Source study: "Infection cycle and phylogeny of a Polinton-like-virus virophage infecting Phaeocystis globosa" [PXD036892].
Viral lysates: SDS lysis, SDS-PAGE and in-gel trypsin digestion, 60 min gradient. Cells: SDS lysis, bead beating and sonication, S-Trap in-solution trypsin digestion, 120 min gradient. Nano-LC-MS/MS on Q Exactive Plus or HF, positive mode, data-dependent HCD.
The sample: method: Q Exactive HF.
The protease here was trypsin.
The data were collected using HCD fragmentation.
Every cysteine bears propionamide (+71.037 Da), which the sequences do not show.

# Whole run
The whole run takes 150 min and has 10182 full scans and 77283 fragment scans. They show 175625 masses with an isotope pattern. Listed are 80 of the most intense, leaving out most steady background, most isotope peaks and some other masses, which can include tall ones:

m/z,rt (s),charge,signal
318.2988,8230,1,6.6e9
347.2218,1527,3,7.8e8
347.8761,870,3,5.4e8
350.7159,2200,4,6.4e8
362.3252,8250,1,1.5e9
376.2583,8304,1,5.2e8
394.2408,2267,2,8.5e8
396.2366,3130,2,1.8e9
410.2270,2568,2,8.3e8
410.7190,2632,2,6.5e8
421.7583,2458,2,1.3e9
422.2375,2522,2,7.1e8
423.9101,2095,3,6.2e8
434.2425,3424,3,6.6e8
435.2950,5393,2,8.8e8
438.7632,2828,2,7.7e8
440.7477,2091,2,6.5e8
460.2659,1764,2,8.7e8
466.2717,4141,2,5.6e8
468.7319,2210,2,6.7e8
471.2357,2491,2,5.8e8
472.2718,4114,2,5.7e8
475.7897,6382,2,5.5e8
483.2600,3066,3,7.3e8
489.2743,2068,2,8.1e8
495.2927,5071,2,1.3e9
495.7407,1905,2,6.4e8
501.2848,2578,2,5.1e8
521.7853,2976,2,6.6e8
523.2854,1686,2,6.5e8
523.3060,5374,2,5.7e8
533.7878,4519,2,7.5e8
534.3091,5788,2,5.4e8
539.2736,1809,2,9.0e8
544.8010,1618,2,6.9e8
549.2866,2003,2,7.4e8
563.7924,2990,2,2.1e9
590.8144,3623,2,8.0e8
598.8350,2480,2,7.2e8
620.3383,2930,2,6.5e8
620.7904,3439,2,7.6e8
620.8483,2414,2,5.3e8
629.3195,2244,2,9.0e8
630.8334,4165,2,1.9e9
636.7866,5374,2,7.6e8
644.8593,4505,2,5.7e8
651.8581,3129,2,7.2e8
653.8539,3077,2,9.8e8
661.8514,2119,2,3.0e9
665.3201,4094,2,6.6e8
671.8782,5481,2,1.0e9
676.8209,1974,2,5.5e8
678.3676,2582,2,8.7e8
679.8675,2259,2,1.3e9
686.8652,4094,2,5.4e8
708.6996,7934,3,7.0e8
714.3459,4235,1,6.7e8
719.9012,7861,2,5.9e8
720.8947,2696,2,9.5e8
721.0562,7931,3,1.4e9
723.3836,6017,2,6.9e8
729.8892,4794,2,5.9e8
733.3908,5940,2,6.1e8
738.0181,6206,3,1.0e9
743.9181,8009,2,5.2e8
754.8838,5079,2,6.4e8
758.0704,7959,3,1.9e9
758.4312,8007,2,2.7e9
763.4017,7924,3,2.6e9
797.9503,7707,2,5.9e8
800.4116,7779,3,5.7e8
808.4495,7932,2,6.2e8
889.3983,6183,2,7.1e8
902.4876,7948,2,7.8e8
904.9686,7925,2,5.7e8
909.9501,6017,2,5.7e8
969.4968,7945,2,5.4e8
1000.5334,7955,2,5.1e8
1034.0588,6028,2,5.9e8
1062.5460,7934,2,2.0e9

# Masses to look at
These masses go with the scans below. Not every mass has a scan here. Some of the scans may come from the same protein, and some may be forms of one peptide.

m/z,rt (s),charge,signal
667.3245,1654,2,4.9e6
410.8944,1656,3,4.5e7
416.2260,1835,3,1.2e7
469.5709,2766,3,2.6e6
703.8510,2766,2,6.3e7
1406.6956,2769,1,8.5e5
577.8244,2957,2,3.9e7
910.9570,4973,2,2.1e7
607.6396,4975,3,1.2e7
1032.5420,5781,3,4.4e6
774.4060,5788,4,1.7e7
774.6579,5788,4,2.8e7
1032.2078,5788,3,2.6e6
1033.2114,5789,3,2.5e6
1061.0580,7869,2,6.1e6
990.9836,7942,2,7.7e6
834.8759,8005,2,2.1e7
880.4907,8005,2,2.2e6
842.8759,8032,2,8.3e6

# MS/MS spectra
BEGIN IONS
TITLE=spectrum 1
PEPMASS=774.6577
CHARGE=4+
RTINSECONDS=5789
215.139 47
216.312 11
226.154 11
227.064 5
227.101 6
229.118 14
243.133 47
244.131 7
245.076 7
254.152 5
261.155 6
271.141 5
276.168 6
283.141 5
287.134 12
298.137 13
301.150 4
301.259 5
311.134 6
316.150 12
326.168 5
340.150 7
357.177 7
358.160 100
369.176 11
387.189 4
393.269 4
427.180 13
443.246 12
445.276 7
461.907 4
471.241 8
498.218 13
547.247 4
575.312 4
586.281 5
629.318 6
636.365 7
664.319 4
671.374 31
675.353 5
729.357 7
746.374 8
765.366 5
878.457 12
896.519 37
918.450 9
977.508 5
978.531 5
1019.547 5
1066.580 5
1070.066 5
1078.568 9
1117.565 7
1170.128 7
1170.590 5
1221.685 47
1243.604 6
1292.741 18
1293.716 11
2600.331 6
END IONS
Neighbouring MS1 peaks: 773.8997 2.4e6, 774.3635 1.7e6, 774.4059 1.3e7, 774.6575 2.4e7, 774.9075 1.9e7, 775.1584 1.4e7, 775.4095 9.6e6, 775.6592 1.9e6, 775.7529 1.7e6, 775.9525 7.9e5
Call: IEDLSAQAQTAAAEQFKAPEVPKPELANK via the M+1 peak
How sure: good, 90%
Annotated peaks: a2 (215.139) | internal PK (226.154) | internal ED-H2O (227.064) | internal PE (227.101) | internal DL (229.118) | b2 (243.133) | y2-NH3 (244.131) | internal ED (245.076) | y2 (261.155) | internal AQA (271.141) | internal FK (276.168) | internal AQT-H2O (283.141) | internal SAQ (287.134) | internal APE (298.137) | internal AQT (301.150) | internal DLS (316.150) | internal PEV (326.168) | b3-H2O (340.150) | b3 (358.160) | internal DLSA (387.189) | a4 (443.246) | y4 (445.276) | b4 (471.241) | b6 (629.318) | y6 (671.374) | y8 (896.519) | y19^2+ (1019.547) | y20^2+ (1070.066) | y11 (1221.685) | y12 (1292.741)

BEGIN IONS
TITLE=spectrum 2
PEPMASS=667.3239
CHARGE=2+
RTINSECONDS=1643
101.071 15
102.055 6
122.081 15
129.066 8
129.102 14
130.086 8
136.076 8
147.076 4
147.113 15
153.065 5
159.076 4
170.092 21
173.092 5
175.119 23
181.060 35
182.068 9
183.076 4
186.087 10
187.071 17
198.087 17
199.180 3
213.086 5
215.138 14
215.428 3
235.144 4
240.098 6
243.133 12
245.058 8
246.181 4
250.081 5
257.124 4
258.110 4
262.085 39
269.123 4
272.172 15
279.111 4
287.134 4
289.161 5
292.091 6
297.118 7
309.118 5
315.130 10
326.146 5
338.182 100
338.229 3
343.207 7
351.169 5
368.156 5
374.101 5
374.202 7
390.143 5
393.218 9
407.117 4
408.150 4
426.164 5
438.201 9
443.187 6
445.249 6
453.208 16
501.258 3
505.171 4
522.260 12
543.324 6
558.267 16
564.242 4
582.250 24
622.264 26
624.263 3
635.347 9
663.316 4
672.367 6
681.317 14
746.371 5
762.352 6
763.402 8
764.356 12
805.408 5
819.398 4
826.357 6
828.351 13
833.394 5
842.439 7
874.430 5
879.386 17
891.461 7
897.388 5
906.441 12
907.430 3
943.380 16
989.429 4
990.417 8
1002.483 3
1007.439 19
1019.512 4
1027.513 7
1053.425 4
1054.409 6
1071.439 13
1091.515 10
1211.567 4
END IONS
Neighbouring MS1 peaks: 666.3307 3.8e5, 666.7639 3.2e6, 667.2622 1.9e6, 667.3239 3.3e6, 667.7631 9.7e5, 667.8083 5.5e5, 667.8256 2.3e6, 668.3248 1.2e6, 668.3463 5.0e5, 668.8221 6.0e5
Call: IEGQSM(ox)ESLAPR
How sure: good, 90%
Annotated peaks: immonium Q (101.071) | immonium E (102.055) | y1 (175.119) | a2 (215.138) | b2 (243.133) | y2 (272.172) | y3 (343.207) | y5 (543.324) | y6 (672.367) | y7 (819.398) | y8-CH4SO (842.439) | y8 (906.441) | y10-CH4SO (1027.513) | y10 (1091.515)
Probably mixed in: NM(ox)QDM(ox)VEDYR [z=2] - b2 (262.085) | y2 (338.182) | b3 (390.143) | y3 (453.208) | b4 (505.171) | y4 (582.250) | y5 (681.317) | y6 (828.351) | y7 (943.380) | y8 (1071.439)

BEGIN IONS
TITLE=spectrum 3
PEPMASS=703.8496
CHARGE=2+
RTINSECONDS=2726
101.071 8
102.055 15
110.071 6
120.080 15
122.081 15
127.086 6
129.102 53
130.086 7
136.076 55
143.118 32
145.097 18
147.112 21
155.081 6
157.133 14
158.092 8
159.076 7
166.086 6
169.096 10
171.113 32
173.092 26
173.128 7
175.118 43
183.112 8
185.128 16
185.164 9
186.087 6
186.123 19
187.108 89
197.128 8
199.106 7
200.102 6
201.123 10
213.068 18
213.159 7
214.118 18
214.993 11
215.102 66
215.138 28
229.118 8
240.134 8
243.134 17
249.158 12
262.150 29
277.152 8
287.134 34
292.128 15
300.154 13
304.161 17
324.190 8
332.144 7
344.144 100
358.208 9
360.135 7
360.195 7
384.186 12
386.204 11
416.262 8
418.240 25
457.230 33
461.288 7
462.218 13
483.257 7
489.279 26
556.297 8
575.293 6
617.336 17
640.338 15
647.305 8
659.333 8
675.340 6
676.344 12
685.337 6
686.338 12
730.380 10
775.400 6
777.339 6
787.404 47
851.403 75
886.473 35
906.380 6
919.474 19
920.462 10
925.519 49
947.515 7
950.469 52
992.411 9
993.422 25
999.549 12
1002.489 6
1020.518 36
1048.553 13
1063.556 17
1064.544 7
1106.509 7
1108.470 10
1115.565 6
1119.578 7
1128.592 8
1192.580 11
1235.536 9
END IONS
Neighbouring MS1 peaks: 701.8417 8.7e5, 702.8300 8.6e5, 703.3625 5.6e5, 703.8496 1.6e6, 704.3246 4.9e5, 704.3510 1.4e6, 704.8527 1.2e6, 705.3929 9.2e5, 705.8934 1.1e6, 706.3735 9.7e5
Call: DVELVM(ox)SQAGVSR
How sure: firm, 99%
Annotated peaks: immonium Q (101.071) | immonium E (102.055) | y1-NH3 (158.092) | y1 (175.118) | a2 (187.108) | b2 (215.102) | y2 (262.150) | internal SQA (287.134) | b3 (344.144) | internal LVM(ox) (360.195) | y4 (418.240) | b4 (457.230) | y5 (489.279) | b5 (556.297) | y6 (617.336) | y8-CH4SO (787.404) | y8 (851.403) | y9-CH4SO (886.473) | y9 (950.469) | y10-CH4SO (999.549) | y10 (1063.556) | y11-CH4SO (1128.592)

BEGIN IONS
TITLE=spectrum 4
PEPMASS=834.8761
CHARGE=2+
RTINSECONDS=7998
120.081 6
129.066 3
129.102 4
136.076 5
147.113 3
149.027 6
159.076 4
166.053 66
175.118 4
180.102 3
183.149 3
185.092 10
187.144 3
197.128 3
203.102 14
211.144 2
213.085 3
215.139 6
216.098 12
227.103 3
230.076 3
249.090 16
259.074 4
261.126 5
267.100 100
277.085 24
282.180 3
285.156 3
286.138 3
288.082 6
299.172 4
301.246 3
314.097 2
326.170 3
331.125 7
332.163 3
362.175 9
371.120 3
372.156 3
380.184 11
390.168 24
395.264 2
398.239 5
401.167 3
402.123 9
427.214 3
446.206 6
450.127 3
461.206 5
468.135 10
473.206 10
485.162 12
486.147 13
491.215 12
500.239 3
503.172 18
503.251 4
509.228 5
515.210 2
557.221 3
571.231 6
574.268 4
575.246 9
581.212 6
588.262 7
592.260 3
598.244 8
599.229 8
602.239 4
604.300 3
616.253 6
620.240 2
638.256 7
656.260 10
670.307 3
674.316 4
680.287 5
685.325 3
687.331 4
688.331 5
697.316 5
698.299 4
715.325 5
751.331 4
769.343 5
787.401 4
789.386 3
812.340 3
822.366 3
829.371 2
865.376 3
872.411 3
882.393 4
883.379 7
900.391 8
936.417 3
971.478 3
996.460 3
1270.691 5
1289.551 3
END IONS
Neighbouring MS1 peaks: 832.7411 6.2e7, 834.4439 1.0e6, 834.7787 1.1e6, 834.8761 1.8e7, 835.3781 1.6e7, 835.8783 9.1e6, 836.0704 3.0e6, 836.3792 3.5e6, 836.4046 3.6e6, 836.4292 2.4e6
Call: TNDGDIVNAIM(ox)ELTM(ox)
How sure: firm, 98%
Annotated peaks: y1 (166.053) | internal LT-CO (187.144) | internal LT-H2O (197.128) | y2-CH4SO (203.102) | internal LT (215.139) | b2 (216.098) | internal ND (230.076) | y2-H2O (249.090) | internal M(ox)E-H2O (259.074) | internal IM(ox) (261.126) | y2 (267.100) | internal M(ox)E (277.085) | internal VNA (285.156) | internal GDI (286.138) | internal DGD (288.082) | internal NAI (299.172) | b3-NH3 (314.097) | b3 (331.125) | internal AIM(ox) (332.163) | y3-H2O (362.175) | b4-NH3 (371.120) | internal IM(ox)E-H2O (372.156) | y3 (380.184) | internal IM(ox)E (390.168) | internal IVNA (398.239) | internal DGDI (401.167) | internal NDGD (402.123) | internal NAIM(ox) (446.206) | internal AIM(ox)E (461.206) | b5-H2O (485.162) | b5-NH3 (486.147) | y4-H2O (491.215) | b5 (503.172) | internal IM(ox)EL (503.251) | y4 (509.228) | a6 (588.262) | y5-CH4SO (592.260) | b6-H2O (598.244) | b6-NH3 (599.229) | b6 (616.253) | y5-H2O (638.256) | y5 (656.260) | a7 (687.331) | b7-H2O (697.316) | b7-NH3 (698.299) | b7 (715.325) | y6-H2O (751.331) | y6 (769.343) | b8-NH3 (812.340) | y7-H2O (822.366) | b8 (829.371) | b9-H2O (882.393) | b9-NH3 (883.379) | y8-H2O (936.417) | b10-NH3 (996.460) | b12 (1289.551)

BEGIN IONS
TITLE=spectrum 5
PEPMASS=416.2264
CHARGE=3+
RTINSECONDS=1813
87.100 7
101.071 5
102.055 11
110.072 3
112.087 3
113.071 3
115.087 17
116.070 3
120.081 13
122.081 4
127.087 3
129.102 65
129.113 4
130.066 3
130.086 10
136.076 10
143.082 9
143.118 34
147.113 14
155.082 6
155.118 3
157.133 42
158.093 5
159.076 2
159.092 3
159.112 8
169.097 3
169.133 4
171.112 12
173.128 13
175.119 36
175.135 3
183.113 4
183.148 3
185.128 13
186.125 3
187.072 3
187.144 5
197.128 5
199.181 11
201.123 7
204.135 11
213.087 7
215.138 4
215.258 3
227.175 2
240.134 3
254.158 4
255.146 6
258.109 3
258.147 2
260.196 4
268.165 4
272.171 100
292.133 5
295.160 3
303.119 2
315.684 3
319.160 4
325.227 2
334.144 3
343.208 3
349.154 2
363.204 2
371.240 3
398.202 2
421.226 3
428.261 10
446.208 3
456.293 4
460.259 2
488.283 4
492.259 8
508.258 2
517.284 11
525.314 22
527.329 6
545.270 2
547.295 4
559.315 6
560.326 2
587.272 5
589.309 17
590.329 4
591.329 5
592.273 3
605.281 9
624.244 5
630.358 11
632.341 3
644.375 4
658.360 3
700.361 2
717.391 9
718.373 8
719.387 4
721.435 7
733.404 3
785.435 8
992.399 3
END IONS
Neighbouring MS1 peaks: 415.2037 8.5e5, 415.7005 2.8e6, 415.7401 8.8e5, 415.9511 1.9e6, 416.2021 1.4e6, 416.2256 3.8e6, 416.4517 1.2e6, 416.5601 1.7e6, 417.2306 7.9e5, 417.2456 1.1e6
Call: LGM(diox)KPVPGIM(ox)R
How sure: tentative, 55%
Annotated peaks: immonium R-NH3 (112.087) | immonium R (129.113) | a2 (143.118) | y1-NH3 (158.093) | b2 (171.112) | y1 (175.119) | y5^2+ (295.160) | b3 (334.144) | y3-CH4SO (371.240) | b8-NH3^2+ (398.202) | y4-CH4SO (428.261) | y4 (492.259) | y5-CH4SO (525.314) | y5 (589.309) | b6 (658.360) | y7-CH4SO (721.435) | y7 (785.435)

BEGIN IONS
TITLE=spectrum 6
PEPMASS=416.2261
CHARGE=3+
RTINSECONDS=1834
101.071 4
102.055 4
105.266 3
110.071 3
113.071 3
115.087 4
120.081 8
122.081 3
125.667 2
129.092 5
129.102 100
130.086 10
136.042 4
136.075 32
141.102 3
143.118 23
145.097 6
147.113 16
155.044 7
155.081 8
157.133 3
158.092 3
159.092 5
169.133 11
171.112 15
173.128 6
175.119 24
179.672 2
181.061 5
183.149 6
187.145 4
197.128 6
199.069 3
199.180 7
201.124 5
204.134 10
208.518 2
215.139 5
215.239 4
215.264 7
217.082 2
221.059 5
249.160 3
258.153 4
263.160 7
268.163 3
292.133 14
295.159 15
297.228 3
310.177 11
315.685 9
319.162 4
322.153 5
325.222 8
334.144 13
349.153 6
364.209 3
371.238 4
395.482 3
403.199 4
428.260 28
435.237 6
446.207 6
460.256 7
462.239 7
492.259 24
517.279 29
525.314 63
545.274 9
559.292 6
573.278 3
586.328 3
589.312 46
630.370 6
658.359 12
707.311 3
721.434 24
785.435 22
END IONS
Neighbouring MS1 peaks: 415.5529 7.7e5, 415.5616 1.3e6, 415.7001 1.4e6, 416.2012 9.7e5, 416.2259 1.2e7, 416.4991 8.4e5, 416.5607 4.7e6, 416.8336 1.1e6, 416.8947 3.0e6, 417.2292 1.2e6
Call: LGM(diox)KPVPGIM(ox)R
How sure: good, 90%
Annotated peaks: a2 (143.118) | y1-NH3 (158.092) | b2 (171.112) | y1 (175.119) | y2-CH4SO (258.153) | y5-CH4SO^2+ (263.160) | y5^2+ (295.159) | y2 (322.153) | internal KPV (325.222) | b3 (334.144) | internal GM(diox)K (349.153) | y3-CH4SO (371.238) | y4-CH4SO (428.260) | y3 (435.237) | internal GM(diox)KP (446.207) | b4 (462.239) | y4 (492.259) | y5-CH4SO (525.314) | b5 (559.292) | y5 (589.312) | b6 (658.359) | y7-CH4SO (721.434) | y7 (785.435)

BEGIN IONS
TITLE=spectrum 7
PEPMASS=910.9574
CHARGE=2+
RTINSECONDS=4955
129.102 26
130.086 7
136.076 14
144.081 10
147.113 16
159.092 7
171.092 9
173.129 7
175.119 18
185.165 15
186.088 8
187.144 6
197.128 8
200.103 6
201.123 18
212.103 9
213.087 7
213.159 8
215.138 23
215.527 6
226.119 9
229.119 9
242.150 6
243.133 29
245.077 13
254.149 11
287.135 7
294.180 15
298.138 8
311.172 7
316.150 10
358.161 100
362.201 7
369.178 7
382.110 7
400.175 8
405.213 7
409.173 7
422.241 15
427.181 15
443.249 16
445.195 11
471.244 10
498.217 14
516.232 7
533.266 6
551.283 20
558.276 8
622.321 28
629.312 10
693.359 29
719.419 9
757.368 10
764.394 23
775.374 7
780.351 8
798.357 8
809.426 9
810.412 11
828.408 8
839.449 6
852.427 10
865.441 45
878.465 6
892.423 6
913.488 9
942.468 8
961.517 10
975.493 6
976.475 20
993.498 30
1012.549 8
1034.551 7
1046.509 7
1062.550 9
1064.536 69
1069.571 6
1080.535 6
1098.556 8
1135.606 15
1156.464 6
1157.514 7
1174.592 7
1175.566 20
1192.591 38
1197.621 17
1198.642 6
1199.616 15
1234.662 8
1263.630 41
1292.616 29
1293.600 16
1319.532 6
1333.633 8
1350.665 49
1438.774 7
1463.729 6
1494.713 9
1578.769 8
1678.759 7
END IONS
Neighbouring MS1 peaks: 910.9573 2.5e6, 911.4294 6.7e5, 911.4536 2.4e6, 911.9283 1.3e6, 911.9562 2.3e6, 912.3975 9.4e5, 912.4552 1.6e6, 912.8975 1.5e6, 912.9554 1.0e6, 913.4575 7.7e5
Call: IEDLSAQAQTAAAEQFK
How sure: firm, 99%
Annotated peaks: y1-H2O (129.102) | y1-NH3 (130.086) | y1 (147.113) | internal LS-CO (173.129) | internal AQ (200.103) | internal LS (201.123) | a2 (215.138) | internal DL (229.119) | b2 (243.133) | internal ED (245.077) | internal SAQ (287.135) | y2 (294.180) | internal DLS-H2O (298.138) | internal DLS (316.150) | b3 (358.161) | y3-NH3 (405.213) | y3 (422.241) | a4 (443.249) | internal EDLS (445.195) | b4 (471.244) | y4-H2O (533.266) | y4 (551.283) | b5 (558.276) | y5 (622.321) | b6 (629.312) | y6 (693.359) | b7 (757.368) | y7 (764.394) | b8 (828.408) | y8 (865.441) | y9-H2O (975.493) | y9-NH3 (976.475) | y9 (993.498) | y10 (1064.536) | y11-H2O (1174.592) | y11-NH3 (1175.566) | y11 (1192.591) | y12 (1263.630) | y13-NH3 (1333.633) | y13 (1350.665) | y15 (1578.769)

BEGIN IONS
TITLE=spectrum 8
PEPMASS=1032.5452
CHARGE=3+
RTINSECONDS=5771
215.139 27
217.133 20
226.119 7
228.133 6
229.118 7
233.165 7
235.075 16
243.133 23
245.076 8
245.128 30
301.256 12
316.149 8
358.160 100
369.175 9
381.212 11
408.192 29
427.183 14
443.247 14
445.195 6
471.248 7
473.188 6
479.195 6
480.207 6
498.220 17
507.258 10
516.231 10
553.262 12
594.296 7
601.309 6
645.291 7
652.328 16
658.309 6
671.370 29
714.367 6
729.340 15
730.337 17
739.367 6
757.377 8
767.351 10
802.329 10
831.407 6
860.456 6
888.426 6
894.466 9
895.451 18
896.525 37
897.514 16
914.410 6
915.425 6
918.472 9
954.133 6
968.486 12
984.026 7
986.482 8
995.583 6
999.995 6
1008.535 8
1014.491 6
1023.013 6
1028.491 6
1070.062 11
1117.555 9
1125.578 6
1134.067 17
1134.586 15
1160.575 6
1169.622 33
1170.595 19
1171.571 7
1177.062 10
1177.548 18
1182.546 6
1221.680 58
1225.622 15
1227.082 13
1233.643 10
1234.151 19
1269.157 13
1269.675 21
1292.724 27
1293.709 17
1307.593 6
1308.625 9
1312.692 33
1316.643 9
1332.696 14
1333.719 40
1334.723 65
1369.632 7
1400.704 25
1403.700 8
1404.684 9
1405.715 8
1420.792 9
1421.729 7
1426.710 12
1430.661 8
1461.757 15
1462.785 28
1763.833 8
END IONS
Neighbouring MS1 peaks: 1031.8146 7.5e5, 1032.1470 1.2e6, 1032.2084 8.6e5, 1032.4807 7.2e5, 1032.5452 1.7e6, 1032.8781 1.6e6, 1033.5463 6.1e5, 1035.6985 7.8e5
Call: IEDLSAQAQTAAAEQFKAPEVPKPELANK via the M+1 peak
How sure: firm, 99%
Annotated peaks: a2 (215.139) | b2 (243.133) | internal DLS (316.149) | b3 (358.160) | a4 (443.247) | b4 (471.248) | y6 (671.370) | b7-H2O (739.367) | b7 (757.377) | y8 (896.525) | y18^2+ (984.026) | y9 (995.583) | y20^2+ (1070.062) | y21-NH3^2+ (1125.578) | y22^2+ (1169.622) | b12-NH3 (1182.546) | y11 (1221.680) | y23^2+ (1233.643) | y23^2+ iso1 (1234.151) | y24^2+ (1269.157) | y12 (1292.724) | y25^2+ (1312.692) | b25-H2O^2+ (1316.643) | y13 (1420.792)

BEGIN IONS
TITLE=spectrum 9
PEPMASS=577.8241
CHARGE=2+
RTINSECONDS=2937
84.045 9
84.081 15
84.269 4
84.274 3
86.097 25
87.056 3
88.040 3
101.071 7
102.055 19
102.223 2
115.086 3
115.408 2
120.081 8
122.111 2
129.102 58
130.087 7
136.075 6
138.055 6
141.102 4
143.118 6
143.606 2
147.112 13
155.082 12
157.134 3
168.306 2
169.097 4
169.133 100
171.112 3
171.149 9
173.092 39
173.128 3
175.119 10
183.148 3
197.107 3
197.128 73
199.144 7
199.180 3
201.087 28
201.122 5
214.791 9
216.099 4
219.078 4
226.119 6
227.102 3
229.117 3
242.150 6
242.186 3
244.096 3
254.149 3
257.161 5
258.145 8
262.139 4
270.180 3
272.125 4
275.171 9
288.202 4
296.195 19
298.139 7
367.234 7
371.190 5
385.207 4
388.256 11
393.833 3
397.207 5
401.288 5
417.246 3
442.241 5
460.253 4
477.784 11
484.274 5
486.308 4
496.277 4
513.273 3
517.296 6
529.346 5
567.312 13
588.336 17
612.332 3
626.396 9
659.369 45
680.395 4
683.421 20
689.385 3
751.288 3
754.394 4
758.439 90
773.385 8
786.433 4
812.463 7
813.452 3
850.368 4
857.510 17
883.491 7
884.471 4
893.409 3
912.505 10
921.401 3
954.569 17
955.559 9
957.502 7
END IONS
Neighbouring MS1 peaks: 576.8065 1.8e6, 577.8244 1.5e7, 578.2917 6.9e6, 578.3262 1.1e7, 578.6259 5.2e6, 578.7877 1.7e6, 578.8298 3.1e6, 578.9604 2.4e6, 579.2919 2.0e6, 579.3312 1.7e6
Call: AEPVVAAELQK
How sure: firm, 99%
Annotated peaks: immonium E-H2O (84.045) | immonium K-NH3 (84.081) | immonium L/I (86.097) | immonium Q (101.071) | immonium E (102.055) | y1-H2O (129.102) | y1-NH3 (130.087) | y1 (147.112) | a2 (173.092) | b2 (201.087) | internal VAA (242.150) | y2-H2O (257.161) | y2-NH3 (258.145) | internal VVA (270.180) | internal AAE (272.125) | y2 (275.171) | internal PVV (296.195) | b3 (298.139) | internal PVVA (367.234) | internal ELQ (371.190) | internal AAEL (385.207) | y3 (388.256) | b4 (397.207) | y9^2+ (477.784) | b5 (496.277) | y4 (517.296) | b6 (567.312) | y5 (588.336) | y6 (659.369) | y7 (758.439) | y8 (857.510) | y9 (954.569)

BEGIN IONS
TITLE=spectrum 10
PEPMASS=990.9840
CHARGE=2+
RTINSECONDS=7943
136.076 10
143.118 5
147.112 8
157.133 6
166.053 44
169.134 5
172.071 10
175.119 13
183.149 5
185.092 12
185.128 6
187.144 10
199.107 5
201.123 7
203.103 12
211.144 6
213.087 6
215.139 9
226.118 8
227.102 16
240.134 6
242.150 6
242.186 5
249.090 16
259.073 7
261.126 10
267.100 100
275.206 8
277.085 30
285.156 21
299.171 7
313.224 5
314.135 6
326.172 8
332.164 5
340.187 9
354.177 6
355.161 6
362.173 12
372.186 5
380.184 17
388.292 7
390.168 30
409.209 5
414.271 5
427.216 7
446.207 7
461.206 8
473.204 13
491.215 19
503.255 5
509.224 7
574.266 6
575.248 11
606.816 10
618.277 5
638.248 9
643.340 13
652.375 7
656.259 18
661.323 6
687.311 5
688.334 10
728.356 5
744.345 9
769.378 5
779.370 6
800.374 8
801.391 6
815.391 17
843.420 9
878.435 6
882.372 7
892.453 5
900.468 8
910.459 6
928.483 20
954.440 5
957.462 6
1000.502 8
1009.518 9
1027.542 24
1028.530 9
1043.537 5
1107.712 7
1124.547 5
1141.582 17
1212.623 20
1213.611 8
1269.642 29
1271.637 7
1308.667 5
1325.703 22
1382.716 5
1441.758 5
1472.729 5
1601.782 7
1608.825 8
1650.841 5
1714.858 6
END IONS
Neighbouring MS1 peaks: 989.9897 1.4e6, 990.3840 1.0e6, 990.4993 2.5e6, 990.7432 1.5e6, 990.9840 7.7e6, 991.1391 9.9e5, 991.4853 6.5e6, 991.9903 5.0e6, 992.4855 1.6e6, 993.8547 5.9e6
Compared with scan 4, the neutral mass is about 312.22 Da heavier. Recurring here: that scan's y1, y2, y3, y4 and y5. Shifted by that mass: scan 4's b3 to 643.340 (b6 here), b5 to 815.391 (b8 here), b6 to 928.483 (b9 here), b7 to 1027.542 (b10 here), b8 to 1141.582 (b11 here).
Call: ALKTNDGDIVNAIM(ox)ELTM(ox)
How sure: firm, 99%
Annotated peaks: a2 (157.133) | y1 (166.053) | b2 (185.128) | internal LT-CO (187.144) | y2-CH4SO (203.103) | internal LT (215.139) | internal LK (242.186) | y2-H2O (249.090) | internal M(ox)E-H2O (259.073) | internal IM(ox) (261.126) | y2 (267.100) | internal M(ox)E (277.085) | internal VNA (285.156) | internal NAI (299.171) | b3 (313.224) | internal AIM(ox) (332.164) | y3-H2O (362.173) | y3 (380.184) | internal IM(ox)E (390.168) | b4 (414.271) | internal NAIM(ox) (446.207) | internal AIM(ox)E (461.206) | y4-H2O (491.215) | internal IM(ox)EL (503.255) | y4 (509.224) | b12^2+ (606.816) | y5-H2O (638.248) | b6 (643.340) | y5 (656.259) | b14-NH3^2+ (728.356) | b15^2+ (801.391) | b8 (815.391) | b9-H2O (910.459) | b9 (928.483) | y8 (954.440) | b10-H2O (1009.518) | b10 (1027.542) | b11-NH3 (1124.547) | b11 (1141.582) | b12 (1212.623) | b13-NH3 (1308.667) | b13 (1325.703) | b14 (1472.729) | b15 (1601.782) | b16 (1714.858)

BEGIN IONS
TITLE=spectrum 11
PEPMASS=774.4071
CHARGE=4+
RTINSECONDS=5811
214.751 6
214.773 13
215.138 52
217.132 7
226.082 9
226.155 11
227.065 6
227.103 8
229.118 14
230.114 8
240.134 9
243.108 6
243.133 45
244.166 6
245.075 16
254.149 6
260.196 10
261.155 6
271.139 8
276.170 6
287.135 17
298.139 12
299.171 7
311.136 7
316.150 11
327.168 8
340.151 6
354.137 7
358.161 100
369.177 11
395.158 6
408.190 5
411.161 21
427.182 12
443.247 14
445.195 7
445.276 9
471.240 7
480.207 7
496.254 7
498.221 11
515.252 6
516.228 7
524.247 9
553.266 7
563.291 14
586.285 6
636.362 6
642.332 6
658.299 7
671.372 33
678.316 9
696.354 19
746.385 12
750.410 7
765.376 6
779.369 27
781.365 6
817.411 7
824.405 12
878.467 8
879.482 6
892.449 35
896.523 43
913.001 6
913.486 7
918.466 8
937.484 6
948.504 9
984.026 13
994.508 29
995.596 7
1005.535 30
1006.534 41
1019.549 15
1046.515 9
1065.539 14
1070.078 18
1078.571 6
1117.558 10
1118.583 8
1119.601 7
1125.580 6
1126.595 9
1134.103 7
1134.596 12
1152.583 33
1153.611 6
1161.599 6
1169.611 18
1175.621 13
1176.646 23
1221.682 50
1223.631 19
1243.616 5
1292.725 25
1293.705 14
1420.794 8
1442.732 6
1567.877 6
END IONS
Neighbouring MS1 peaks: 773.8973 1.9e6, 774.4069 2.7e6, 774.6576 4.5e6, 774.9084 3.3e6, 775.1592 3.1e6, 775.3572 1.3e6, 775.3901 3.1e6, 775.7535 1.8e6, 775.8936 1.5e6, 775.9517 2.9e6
Against scan 7, the neutral mass is about 1273.70 Da heavier. The peaks in common include that scan's b2, b3 and b4. Moved by the same mass: scan 7's y1 to 1420.794 (y13 here), y2 to 1567.877 (y14 here).
Call: IEDLSAQAQTAAAEQFKAPEVPKPELANK
How sure: firm, 99%
Annotated peaks: a2 (215.138) | b2 (243.133) | y2 (261.155) | internal AQA (271.139) | internal SAQ (287.135) | internal APE (298.139) | internal LAN (299.171) | internal DLS (316.150) | b3-H2O (340.151) | b3 (358.161) | a4 (443.247) | internal EDLS (445.195) | y4 (445.276) | b4 (471.240) | y6 (671.372) | y8-NH3 (879.482) | y8 (896.523) | y16^2+ (913.001) | b18^2+ (937.484) | y17^2+ (948.504) | y18^2+ (984.026) | y28^3+ (994.508) | y9 (995.596) | y19^2+ (1019.549) | y20^2+ (1070.078) | y21-NH3^2+ (1125.580) | y21^2+ (1134.103) | y21^2+ iso1 (1134.596) | y22^2+ (1169.611) | y11 (1221.682) | y12 (1292.725) | y13 (1420.794) | y14 (1567.877)

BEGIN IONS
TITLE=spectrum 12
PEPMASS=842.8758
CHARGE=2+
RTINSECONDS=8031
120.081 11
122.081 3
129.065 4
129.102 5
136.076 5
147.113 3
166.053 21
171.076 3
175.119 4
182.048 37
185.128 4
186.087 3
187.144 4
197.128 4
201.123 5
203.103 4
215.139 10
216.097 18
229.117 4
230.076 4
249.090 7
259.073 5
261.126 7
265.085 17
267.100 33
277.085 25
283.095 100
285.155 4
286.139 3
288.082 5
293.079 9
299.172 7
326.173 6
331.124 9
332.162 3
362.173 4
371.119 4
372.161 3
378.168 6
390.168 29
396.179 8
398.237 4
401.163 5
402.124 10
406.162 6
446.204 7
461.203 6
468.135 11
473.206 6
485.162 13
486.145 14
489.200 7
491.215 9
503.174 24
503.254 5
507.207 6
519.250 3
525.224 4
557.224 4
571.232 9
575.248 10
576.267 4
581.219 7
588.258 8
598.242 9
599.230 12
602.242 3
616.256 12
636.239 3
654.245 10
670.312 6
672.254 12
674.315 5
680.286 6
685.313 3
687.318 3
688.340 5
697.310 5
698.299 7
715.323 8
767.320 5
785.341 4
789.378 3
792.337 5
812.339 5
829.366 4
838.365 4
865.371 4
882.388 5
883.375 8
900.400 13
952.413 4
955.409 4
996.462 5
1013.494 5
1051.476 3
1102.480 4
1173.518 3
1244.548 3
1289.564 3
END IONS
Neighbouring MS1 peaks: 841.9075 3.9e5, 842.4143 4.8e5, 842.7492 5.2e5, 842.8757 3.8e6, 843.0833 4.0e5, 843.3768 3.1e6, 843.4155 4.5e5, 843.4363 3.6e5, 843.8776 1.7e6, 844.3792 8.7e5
Relative to scan 4, this peptide measures about 16.00 Da heavier. Recurring here: scan 4's b2, b3, b5, b6, b7, b8 and b12. Moved by the same mass: scan 4's y1 to 182.048, y2 to 283.095, y3 to 396.179, y4 to 525.224, y5 to 672.254.
Call: TNDGDIVNAIM(ox)ELTM(diox)
How sure: good, 90%
Annotated peaks: y1 (182.048) | internal AI (185.128) | internal NA (186.087) | internal LT-CO (187.144) | internal LT-H2O (197.128) | internal DI-CO (201.123) | internal LT (215.139) | b2 (216.097) | internal DI (229.117) | internal ND (230.076) | internal M(ox)E-CO (249.090) | internal M(ox)E-H2O (259.073) | internal IM(ox) (261.126) | y2-H2O (265.085) | internal M(ox)E (277.085) | y2 (283.095) | internal VNA (285.155) | internal GDI (286.139) | internal DGD (288.082) | internal NAI (299.172) | b3 (331.124) | internal AIM(ox) (332.162) | b4-NH3 (371.119) | internal IM(ox)E-H2O (372.161) | y3-H2O (378.168) | internal IM(ox)E (390.168) | y3 (396.179) | internal IVNA (398.237) | internal DGDI (401.163) | internal NDGD (402.124) | internal NAIM(ox) (446.204) | internal AIM(ox)E (461.203) | b5-H2O (485.162) | b5-NH3 (486.145) | internal M(ox)ELT (491.215) | b5 (503.174) | internal IM(ox)EL (503.254) | y4-H2O (507.207) | y4 (525.224) | a6 (588.258) | b6-H2O (598.242) | b6-NH3 (599.230) | b6 (616.256) | y5-H2O (654.245) | y5 (672.254) | b7-H2O (697.310) | b7-NH3 (698.299) | b7 (715.323) | y6 (785.341) | b8-NH3 (812.339) | b8 (829.366) | y7-H2O (838.365) | b9-H2O (882.388) | b9-NH3 (883.375) | b9 (900.400) | y8-H2O (952.413) | b10-NH3 (996.462) | b10 (1013.494) | y9-H2O (1051.476) | b12 (1289.564)

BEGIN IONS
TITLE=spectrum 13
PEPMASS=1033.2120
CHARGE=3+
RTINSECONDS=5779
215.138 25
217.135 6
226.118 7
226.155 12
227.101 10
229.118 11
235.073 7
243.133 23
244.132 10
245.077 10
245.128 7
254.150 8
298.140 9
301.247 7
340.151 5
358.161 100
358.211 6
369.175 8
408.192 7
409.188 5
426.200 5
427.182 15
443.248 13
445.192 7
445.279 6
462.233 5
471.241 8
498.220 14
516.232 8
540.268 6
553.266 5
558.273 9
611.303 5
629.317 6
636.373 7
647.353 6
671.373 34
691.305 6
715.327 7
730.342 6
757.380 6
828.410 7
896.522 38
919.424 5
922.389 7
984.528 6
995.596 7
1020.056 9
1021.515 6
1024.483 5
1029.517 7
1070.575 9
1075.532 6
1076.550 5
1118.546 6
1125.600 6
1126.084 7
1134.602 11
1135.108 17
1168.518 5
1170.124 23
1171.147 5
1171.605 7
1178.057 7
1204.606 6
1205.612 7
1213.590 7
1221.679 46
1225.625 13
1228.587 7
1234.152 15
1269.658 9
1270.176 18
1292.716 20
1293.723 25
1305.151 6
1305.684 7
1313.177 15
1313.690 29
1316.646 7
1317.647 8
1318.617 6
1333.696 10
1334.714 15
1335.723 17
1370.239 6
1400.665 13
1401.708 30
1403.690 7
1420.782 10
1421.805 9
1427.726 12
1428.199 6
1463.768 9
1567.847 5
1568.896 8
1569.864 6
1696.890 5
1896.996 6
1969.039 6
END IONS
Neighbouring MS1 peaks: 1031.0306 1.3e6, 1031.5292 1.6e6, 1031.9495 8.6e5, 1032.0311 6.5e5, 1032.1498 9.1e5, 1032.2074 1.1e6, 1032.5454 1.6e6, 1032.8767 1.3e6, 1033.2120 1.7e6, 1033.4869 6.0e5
Call: IEDLSAQAQTAAAEQ(deam)FKAPEVPKPELANK via the M+2 peak
How sure: good, 90%
Annotated peaks: a2 (215.138) | internal PK (226.155) | internal PE (227.101) | internal DL (229.118) | b2 (243.133) | y2-NH3 (244.132) | internal ED (245.077) | internal APE (298.140) | b3-H2O (340.151) | b3 (358.161) | a4 (443.248) | internal EDLS (445.192) | y4 (445.279) | b4 (471.241) | b5-H2O (540.268) | b5 (558.273) | b6-H2O (611.303) | b6 (629.317) | internal PKPELA (636.373) | y6 (671.373) | b7 (757.380) | b8 (828.410) | y8 (896.522) | y18^2+ (984.528) | y9 (995.596) | y19^2+ (1020.056) | y20^2+ (1070.575) | y21-H2O^2+ (1125.600) | y21-NH3^2+ (1126.084) | y21^2+ (1134.602) | y21^2+ iso1 (1135.108) | y22^2+ (1170.124) | b23-NH3^2+ (1204.606) | y11 (1221.679) | y23-NH3^2+ (1225.625) | y23^2+ (1234.152) | y24^2+ (1269.658) | y12 (1292.716) | y12 iso1 (1293.723) | y25^2+ (1313.177) | b25-NH3^2+ (1317.647) | y17 (1896.996)

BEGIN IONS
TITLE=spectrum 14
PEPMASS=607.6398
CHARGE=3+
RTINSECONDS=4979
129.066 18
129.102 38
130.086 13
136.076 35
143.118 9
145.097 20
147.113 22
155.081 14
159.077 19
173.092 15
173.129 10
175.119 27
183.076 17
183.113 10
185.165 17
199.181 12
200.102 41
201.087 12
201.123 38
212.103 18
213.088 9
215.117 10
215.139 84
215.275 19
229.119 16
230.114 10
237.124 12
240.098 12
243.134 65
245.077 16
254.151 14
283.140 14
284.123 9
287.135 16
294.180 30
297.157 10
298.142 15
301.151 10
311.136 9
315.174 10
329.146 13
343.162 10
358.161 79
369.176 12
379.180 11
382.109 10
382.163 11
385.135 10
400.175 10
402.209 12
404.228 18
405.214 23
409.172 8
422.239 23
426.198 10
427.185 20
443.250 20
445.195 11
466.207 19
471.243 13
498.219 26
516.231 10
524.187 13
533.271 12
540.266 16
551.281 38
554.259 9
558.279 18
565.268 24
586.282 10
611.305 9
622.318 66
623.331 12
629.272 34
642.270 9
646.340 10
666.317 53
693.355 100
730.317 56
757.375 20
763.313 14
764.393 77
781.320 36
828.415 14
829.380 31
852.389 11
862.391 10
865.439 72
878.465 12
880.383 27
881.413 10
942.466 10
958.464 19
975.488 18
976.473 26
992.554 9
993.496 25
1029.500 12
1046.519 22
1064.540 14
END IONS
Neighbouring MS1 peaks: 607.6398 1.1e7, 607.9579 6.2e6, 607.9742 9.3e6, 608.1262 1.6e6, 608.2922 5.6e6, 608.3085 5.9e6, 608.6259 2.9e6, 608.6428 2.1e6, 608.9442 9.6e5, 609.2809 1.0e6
Same neutral mass as scan 7, in a different charge state and at about the same time. The peaks in common include that scan's y3, y4, y5, y6, y7, y8, y9 and y10.
Call: IEDLSAQAQTAAAEQFK
How sure: firm, 99%
Annotated peaks: y1-H2O (129.102) | y1-NH3 (130.086) | internal TA-CO (145.097) | y1 (147.113) | internal TA-H2O (155.081) | internal SA (159.077) | internal TA (173.092) | internal LS-CO (173.129) | internal AE-H2O (183.076) | internal LS-H2O (183.113) | internal AQ (200.102) | internal AE (201.087) | internal LS (201.123) | internal QT-H2O (212.103) | a2 (215.139) | internal DL (229.119) | internal QT (230.114) | b2 (243.134) | internal ED (245.077) | internal AQT-H2O (283.140) | internal SAQ (287.135) | y2 (294.180) | internal AQT (301.151) | internal AEQ-H2O (311.136) | internal AEQ (329.146) | internal AAAE (343.162) | b3 (358.161) | y3-H2O (404.228) | y3-NH3 (405.214) | y3 (422.239) | a4 (443.250) | internal EDLS (445.195) | b4 (471.243) | y4-H2O (533.271) | b5-H2O (540.266) | y4 (551.281) | b5 (558.279) | b6-H2O (611.305) | y5 (622.318) | y6 (693.355) | b7 (757.375) | y7 (764.393) | b8 (828.415) | y8 (865.439) | y9-H2O (975.488) | y9-NH3 (976.473) | y9 (993.496) | y10-H2O (1046.519) | y10 (1064.540)

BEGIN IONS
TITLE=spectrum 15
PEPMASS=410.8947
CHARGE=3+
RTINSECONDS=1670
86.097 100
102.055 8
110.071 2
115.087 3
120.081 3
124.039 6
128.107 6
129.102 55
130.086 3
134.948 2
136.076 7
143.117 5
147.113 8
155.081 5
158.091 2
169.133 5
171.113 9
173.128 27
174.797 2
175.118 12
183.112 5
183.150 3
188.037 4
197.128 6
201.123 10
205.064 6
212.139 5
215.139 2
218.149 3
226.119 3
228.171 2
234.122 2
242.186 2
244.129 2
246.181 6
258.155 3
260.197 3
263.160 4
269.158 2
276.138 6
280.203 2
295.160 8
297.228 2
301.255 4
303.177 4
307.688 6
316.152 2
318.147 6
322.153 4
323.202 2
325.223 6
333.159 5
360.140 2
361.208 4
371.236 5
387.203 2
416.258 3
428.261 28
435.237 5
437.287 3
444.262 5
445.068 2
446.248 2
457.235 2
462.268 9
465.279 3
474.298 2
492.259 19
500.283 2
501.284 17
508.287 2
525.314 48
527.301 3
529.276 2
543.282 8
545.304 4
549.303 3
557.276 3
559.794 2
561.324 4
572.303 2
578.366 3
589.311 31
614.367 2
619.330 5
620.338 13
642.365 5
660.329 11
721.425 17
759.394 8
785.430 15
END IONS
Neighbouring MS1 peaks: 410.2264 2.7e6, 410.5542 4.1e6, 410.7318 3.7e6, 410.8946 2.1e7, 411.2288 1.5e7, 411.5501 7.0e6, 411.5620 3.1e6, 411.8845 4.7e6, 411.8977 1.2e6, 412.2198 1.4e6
Relative to scan 6, this peptide measures about 15.99 Da lighter. Recurring here: scan 6's b2, y1, y2, y3, y4, y5, y5^2+ and y7. Shifted by that mass: that scan's b3 to 318.147, b4 to 446.248, b6 to 642.365.
Call: LGM(ox)KPVPGIM(ox)R
How sure: firm, 99%
Annotated peaks: immonium L/I (86.097) | a2 (143.117) | y1-NH3 (158.091) | b2 (171.113) | y1 (175.118) | y2-CH4SO (258.155) | y5-CH4SO^2+ (263.160) | y5^2+ (295.160) | b3 (318.147) | y2 (322.153) | internal KPV (325.223) | internal GM(ox)K (333.159) | b7-H2O^2+ (361.208) | y3-CH4SO (371.236) | y4-CH4SO (428.261) | y3 (435.237) | b4 (446.248) | y4 (492.259) | y5-CH4SO (525.314) | b6-CH4SO (578.366) | y5 (589.311) | a6 (614.367) | b6 (642.365) | y7 (785.430)

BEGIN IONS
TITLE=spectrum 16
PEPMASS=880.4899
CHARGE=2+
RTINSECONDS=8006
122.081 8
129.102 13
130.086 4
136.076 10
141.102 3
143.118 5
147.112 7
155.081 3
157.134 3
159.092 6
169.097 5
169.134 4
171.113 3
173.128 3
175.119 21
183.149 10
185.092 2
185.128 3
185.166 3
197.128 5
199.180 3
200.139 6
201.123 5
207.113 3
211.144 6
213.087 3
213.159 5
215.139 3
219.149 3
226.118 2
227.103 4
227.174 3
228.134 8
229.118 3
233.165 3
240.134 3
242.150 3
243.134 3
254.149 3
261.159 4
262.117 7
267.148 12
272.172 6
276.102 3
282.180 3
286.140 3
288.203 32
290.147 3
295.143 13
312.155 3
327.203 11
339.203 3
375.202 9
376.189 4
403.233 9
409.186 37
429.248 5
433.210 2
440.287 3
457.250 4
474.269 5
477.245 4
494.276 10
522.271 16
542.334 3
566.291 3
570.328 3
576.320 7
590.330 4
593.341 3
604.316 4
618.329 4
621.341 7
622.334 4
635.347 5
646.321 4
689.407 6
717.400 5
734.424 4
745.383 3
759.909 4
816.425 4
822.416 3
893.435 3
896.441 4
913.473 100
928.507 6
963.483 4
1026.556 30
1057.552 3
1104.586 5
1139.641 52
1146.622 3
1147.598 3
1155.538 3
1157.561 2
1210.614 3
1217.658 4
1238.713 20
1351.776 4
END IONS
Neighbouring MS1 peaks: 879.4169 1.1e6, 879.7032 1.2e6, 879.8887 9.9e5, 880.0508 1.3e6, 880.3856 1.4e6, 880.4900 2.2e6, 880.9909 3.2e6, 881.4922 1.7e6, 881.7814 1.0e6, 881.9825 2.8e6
Call: FFNLVLLPAVQDDIR
How sure: firm, 99%
Annotated peaks: internal PA-CO (141.102) | internal AV-CO (143.118) | internal PA (169.097) | internal AV (171.113) | y1 (175.119) | internal LP-CO (183.149) | internal LV-CO (185.166) | internal LL-CO (199.180) | internal NL-CO (200.139) | internal DI-CO (201.123) | internal LP (211.144) | internal LV (213.159) | internal LL (227.174) | internal NL (228.134) | internal DI (229.118) | internal FN (262.117) | a2 (267.148) | internal LPA (282.180) | y2 (288.203) | b2 (295.143) | internal NLV (327.203) | internal FNL (375.202) | y3 (403.233) | b3 (409.186) | internal NLVL (440.287) | internal FNLV (474.269) | a4 (494.276) | b4 (522.271) | y10^2+ (570.328) | a5 (593.341) | b5-NH3 (604.316) | b5 (621.341) | y5 (646.321) | b6-NH3 (717.400) | b6 (734.424) | y6 (745.383) | y7 (816.425) | y8-NH3 (896.441) | y8 (913.473) | y9 (1026.556) | y10 (1139.641) | y11 (1238.713) | y12 (1351.776)

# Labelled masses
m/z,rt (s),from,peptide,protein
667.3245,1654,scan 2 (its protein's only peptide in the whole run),IEGQSM(ox)ESLAPR,RNB domain-containing protein (A0A7S0HNL2) (rests on one peptide)
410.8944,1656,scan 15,LGM(ox)KPVPGIM(ox)R,NAC-A/B domain-containing protein (A0A7S0I6J4)
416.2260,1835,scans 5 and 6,LGM(diox)KPVPGIM(ox)R,NAC-A/B domain-containing protein (A0A7S0I6J4)
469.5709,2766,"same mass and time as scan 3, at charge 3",DVELVM(ox)SQAGVSR,NAC-A/B domain-containing protein (A0A7S0I6J4)
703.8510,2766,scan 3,DVELVM(ox)SQAGVSR,NAC-A/B domain-containing protein (A0A7S0I6J4)
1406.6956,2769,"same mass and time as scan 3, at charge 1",DVELVM(ox)SQAGVSR,NAC-A/B domain-containing protein (A0A7S0I6J4)
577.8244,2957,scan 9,AEPVVAAELQK,Glucose-6-phosphate isomerase (A0A7S0ECF0)
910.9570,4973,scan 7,IEDLSAQAQTAAAEQFK,NAC-A/B domain-containing protein (A0A7S0I6J4)
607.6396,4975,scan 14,IEDLSAQAQTAAAEQFK,NAC-A/B domain-containing protein (A0A7S0I6J4)
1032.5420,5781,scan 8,IEDLSAQAQTAAAEQFKAPEVPKPELANK via the M+1 peak,NAC-A/B domain-containing protein (A0A7S0I6J4)
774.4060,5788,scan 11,IEDLSAQAQTAAAEQFKAPEVPKPELANK,NAC-A/B domain-containing protein (A0A7S0I6J4)
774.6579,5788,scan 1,IEDLSAQAQTAAAEQFKAPEVPKPELANK via the M+1 peak,NAC-A/B domain-containing protein (A0A7S0I6J4)
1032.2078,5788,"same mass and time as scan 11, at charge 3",IEDLSAQAQTAAAEQFKAPEVPKPELANK,NAC-A/B domain-containing protein (A0A7S0I6J4)
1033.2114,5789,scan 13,IEDLSAQAQTAAAEQ(deam)FKAPEVPKPELANK via the M+2 peak,NAC-A/B domain-containing protein (A0A7S0I6J4)
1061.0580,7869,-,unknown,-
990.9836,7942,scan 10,ALKTNDGDIVNAIM(ox)ELTM(ox),NAC-A/B domain-containing protein (A0A7S0I6J4)
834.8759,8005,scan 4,TNDGDIVNAIM(ox)ELTM(ox),NAC-A/B domain-containing protein (A0A7S0I6J4)
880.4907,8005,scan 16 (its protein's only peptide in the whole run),FFNLVLLPAVQDDIR,Bystin (A0A7S0HDL7) (rests on one peptide)
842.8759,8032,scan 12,TNDGDIVNAIM(ox)ELTM(diox),NAC-A/B domain-containing protein (A0A7S0I6J4)

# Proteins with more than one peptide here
- Scans 1, 3, 4, 6, 7, 8, 10, 11, 12, 13, 14 and 15: 6 peptides of NAC-A/B domain-containing protein (PANT1444_LOCUS22103, A0A7S0I6J4, Phaeocystis antarctica). These scans cover residues 58-68, 103-131, 155-167 and 173-190 of its 190 residues. Scan 5 may belong here too.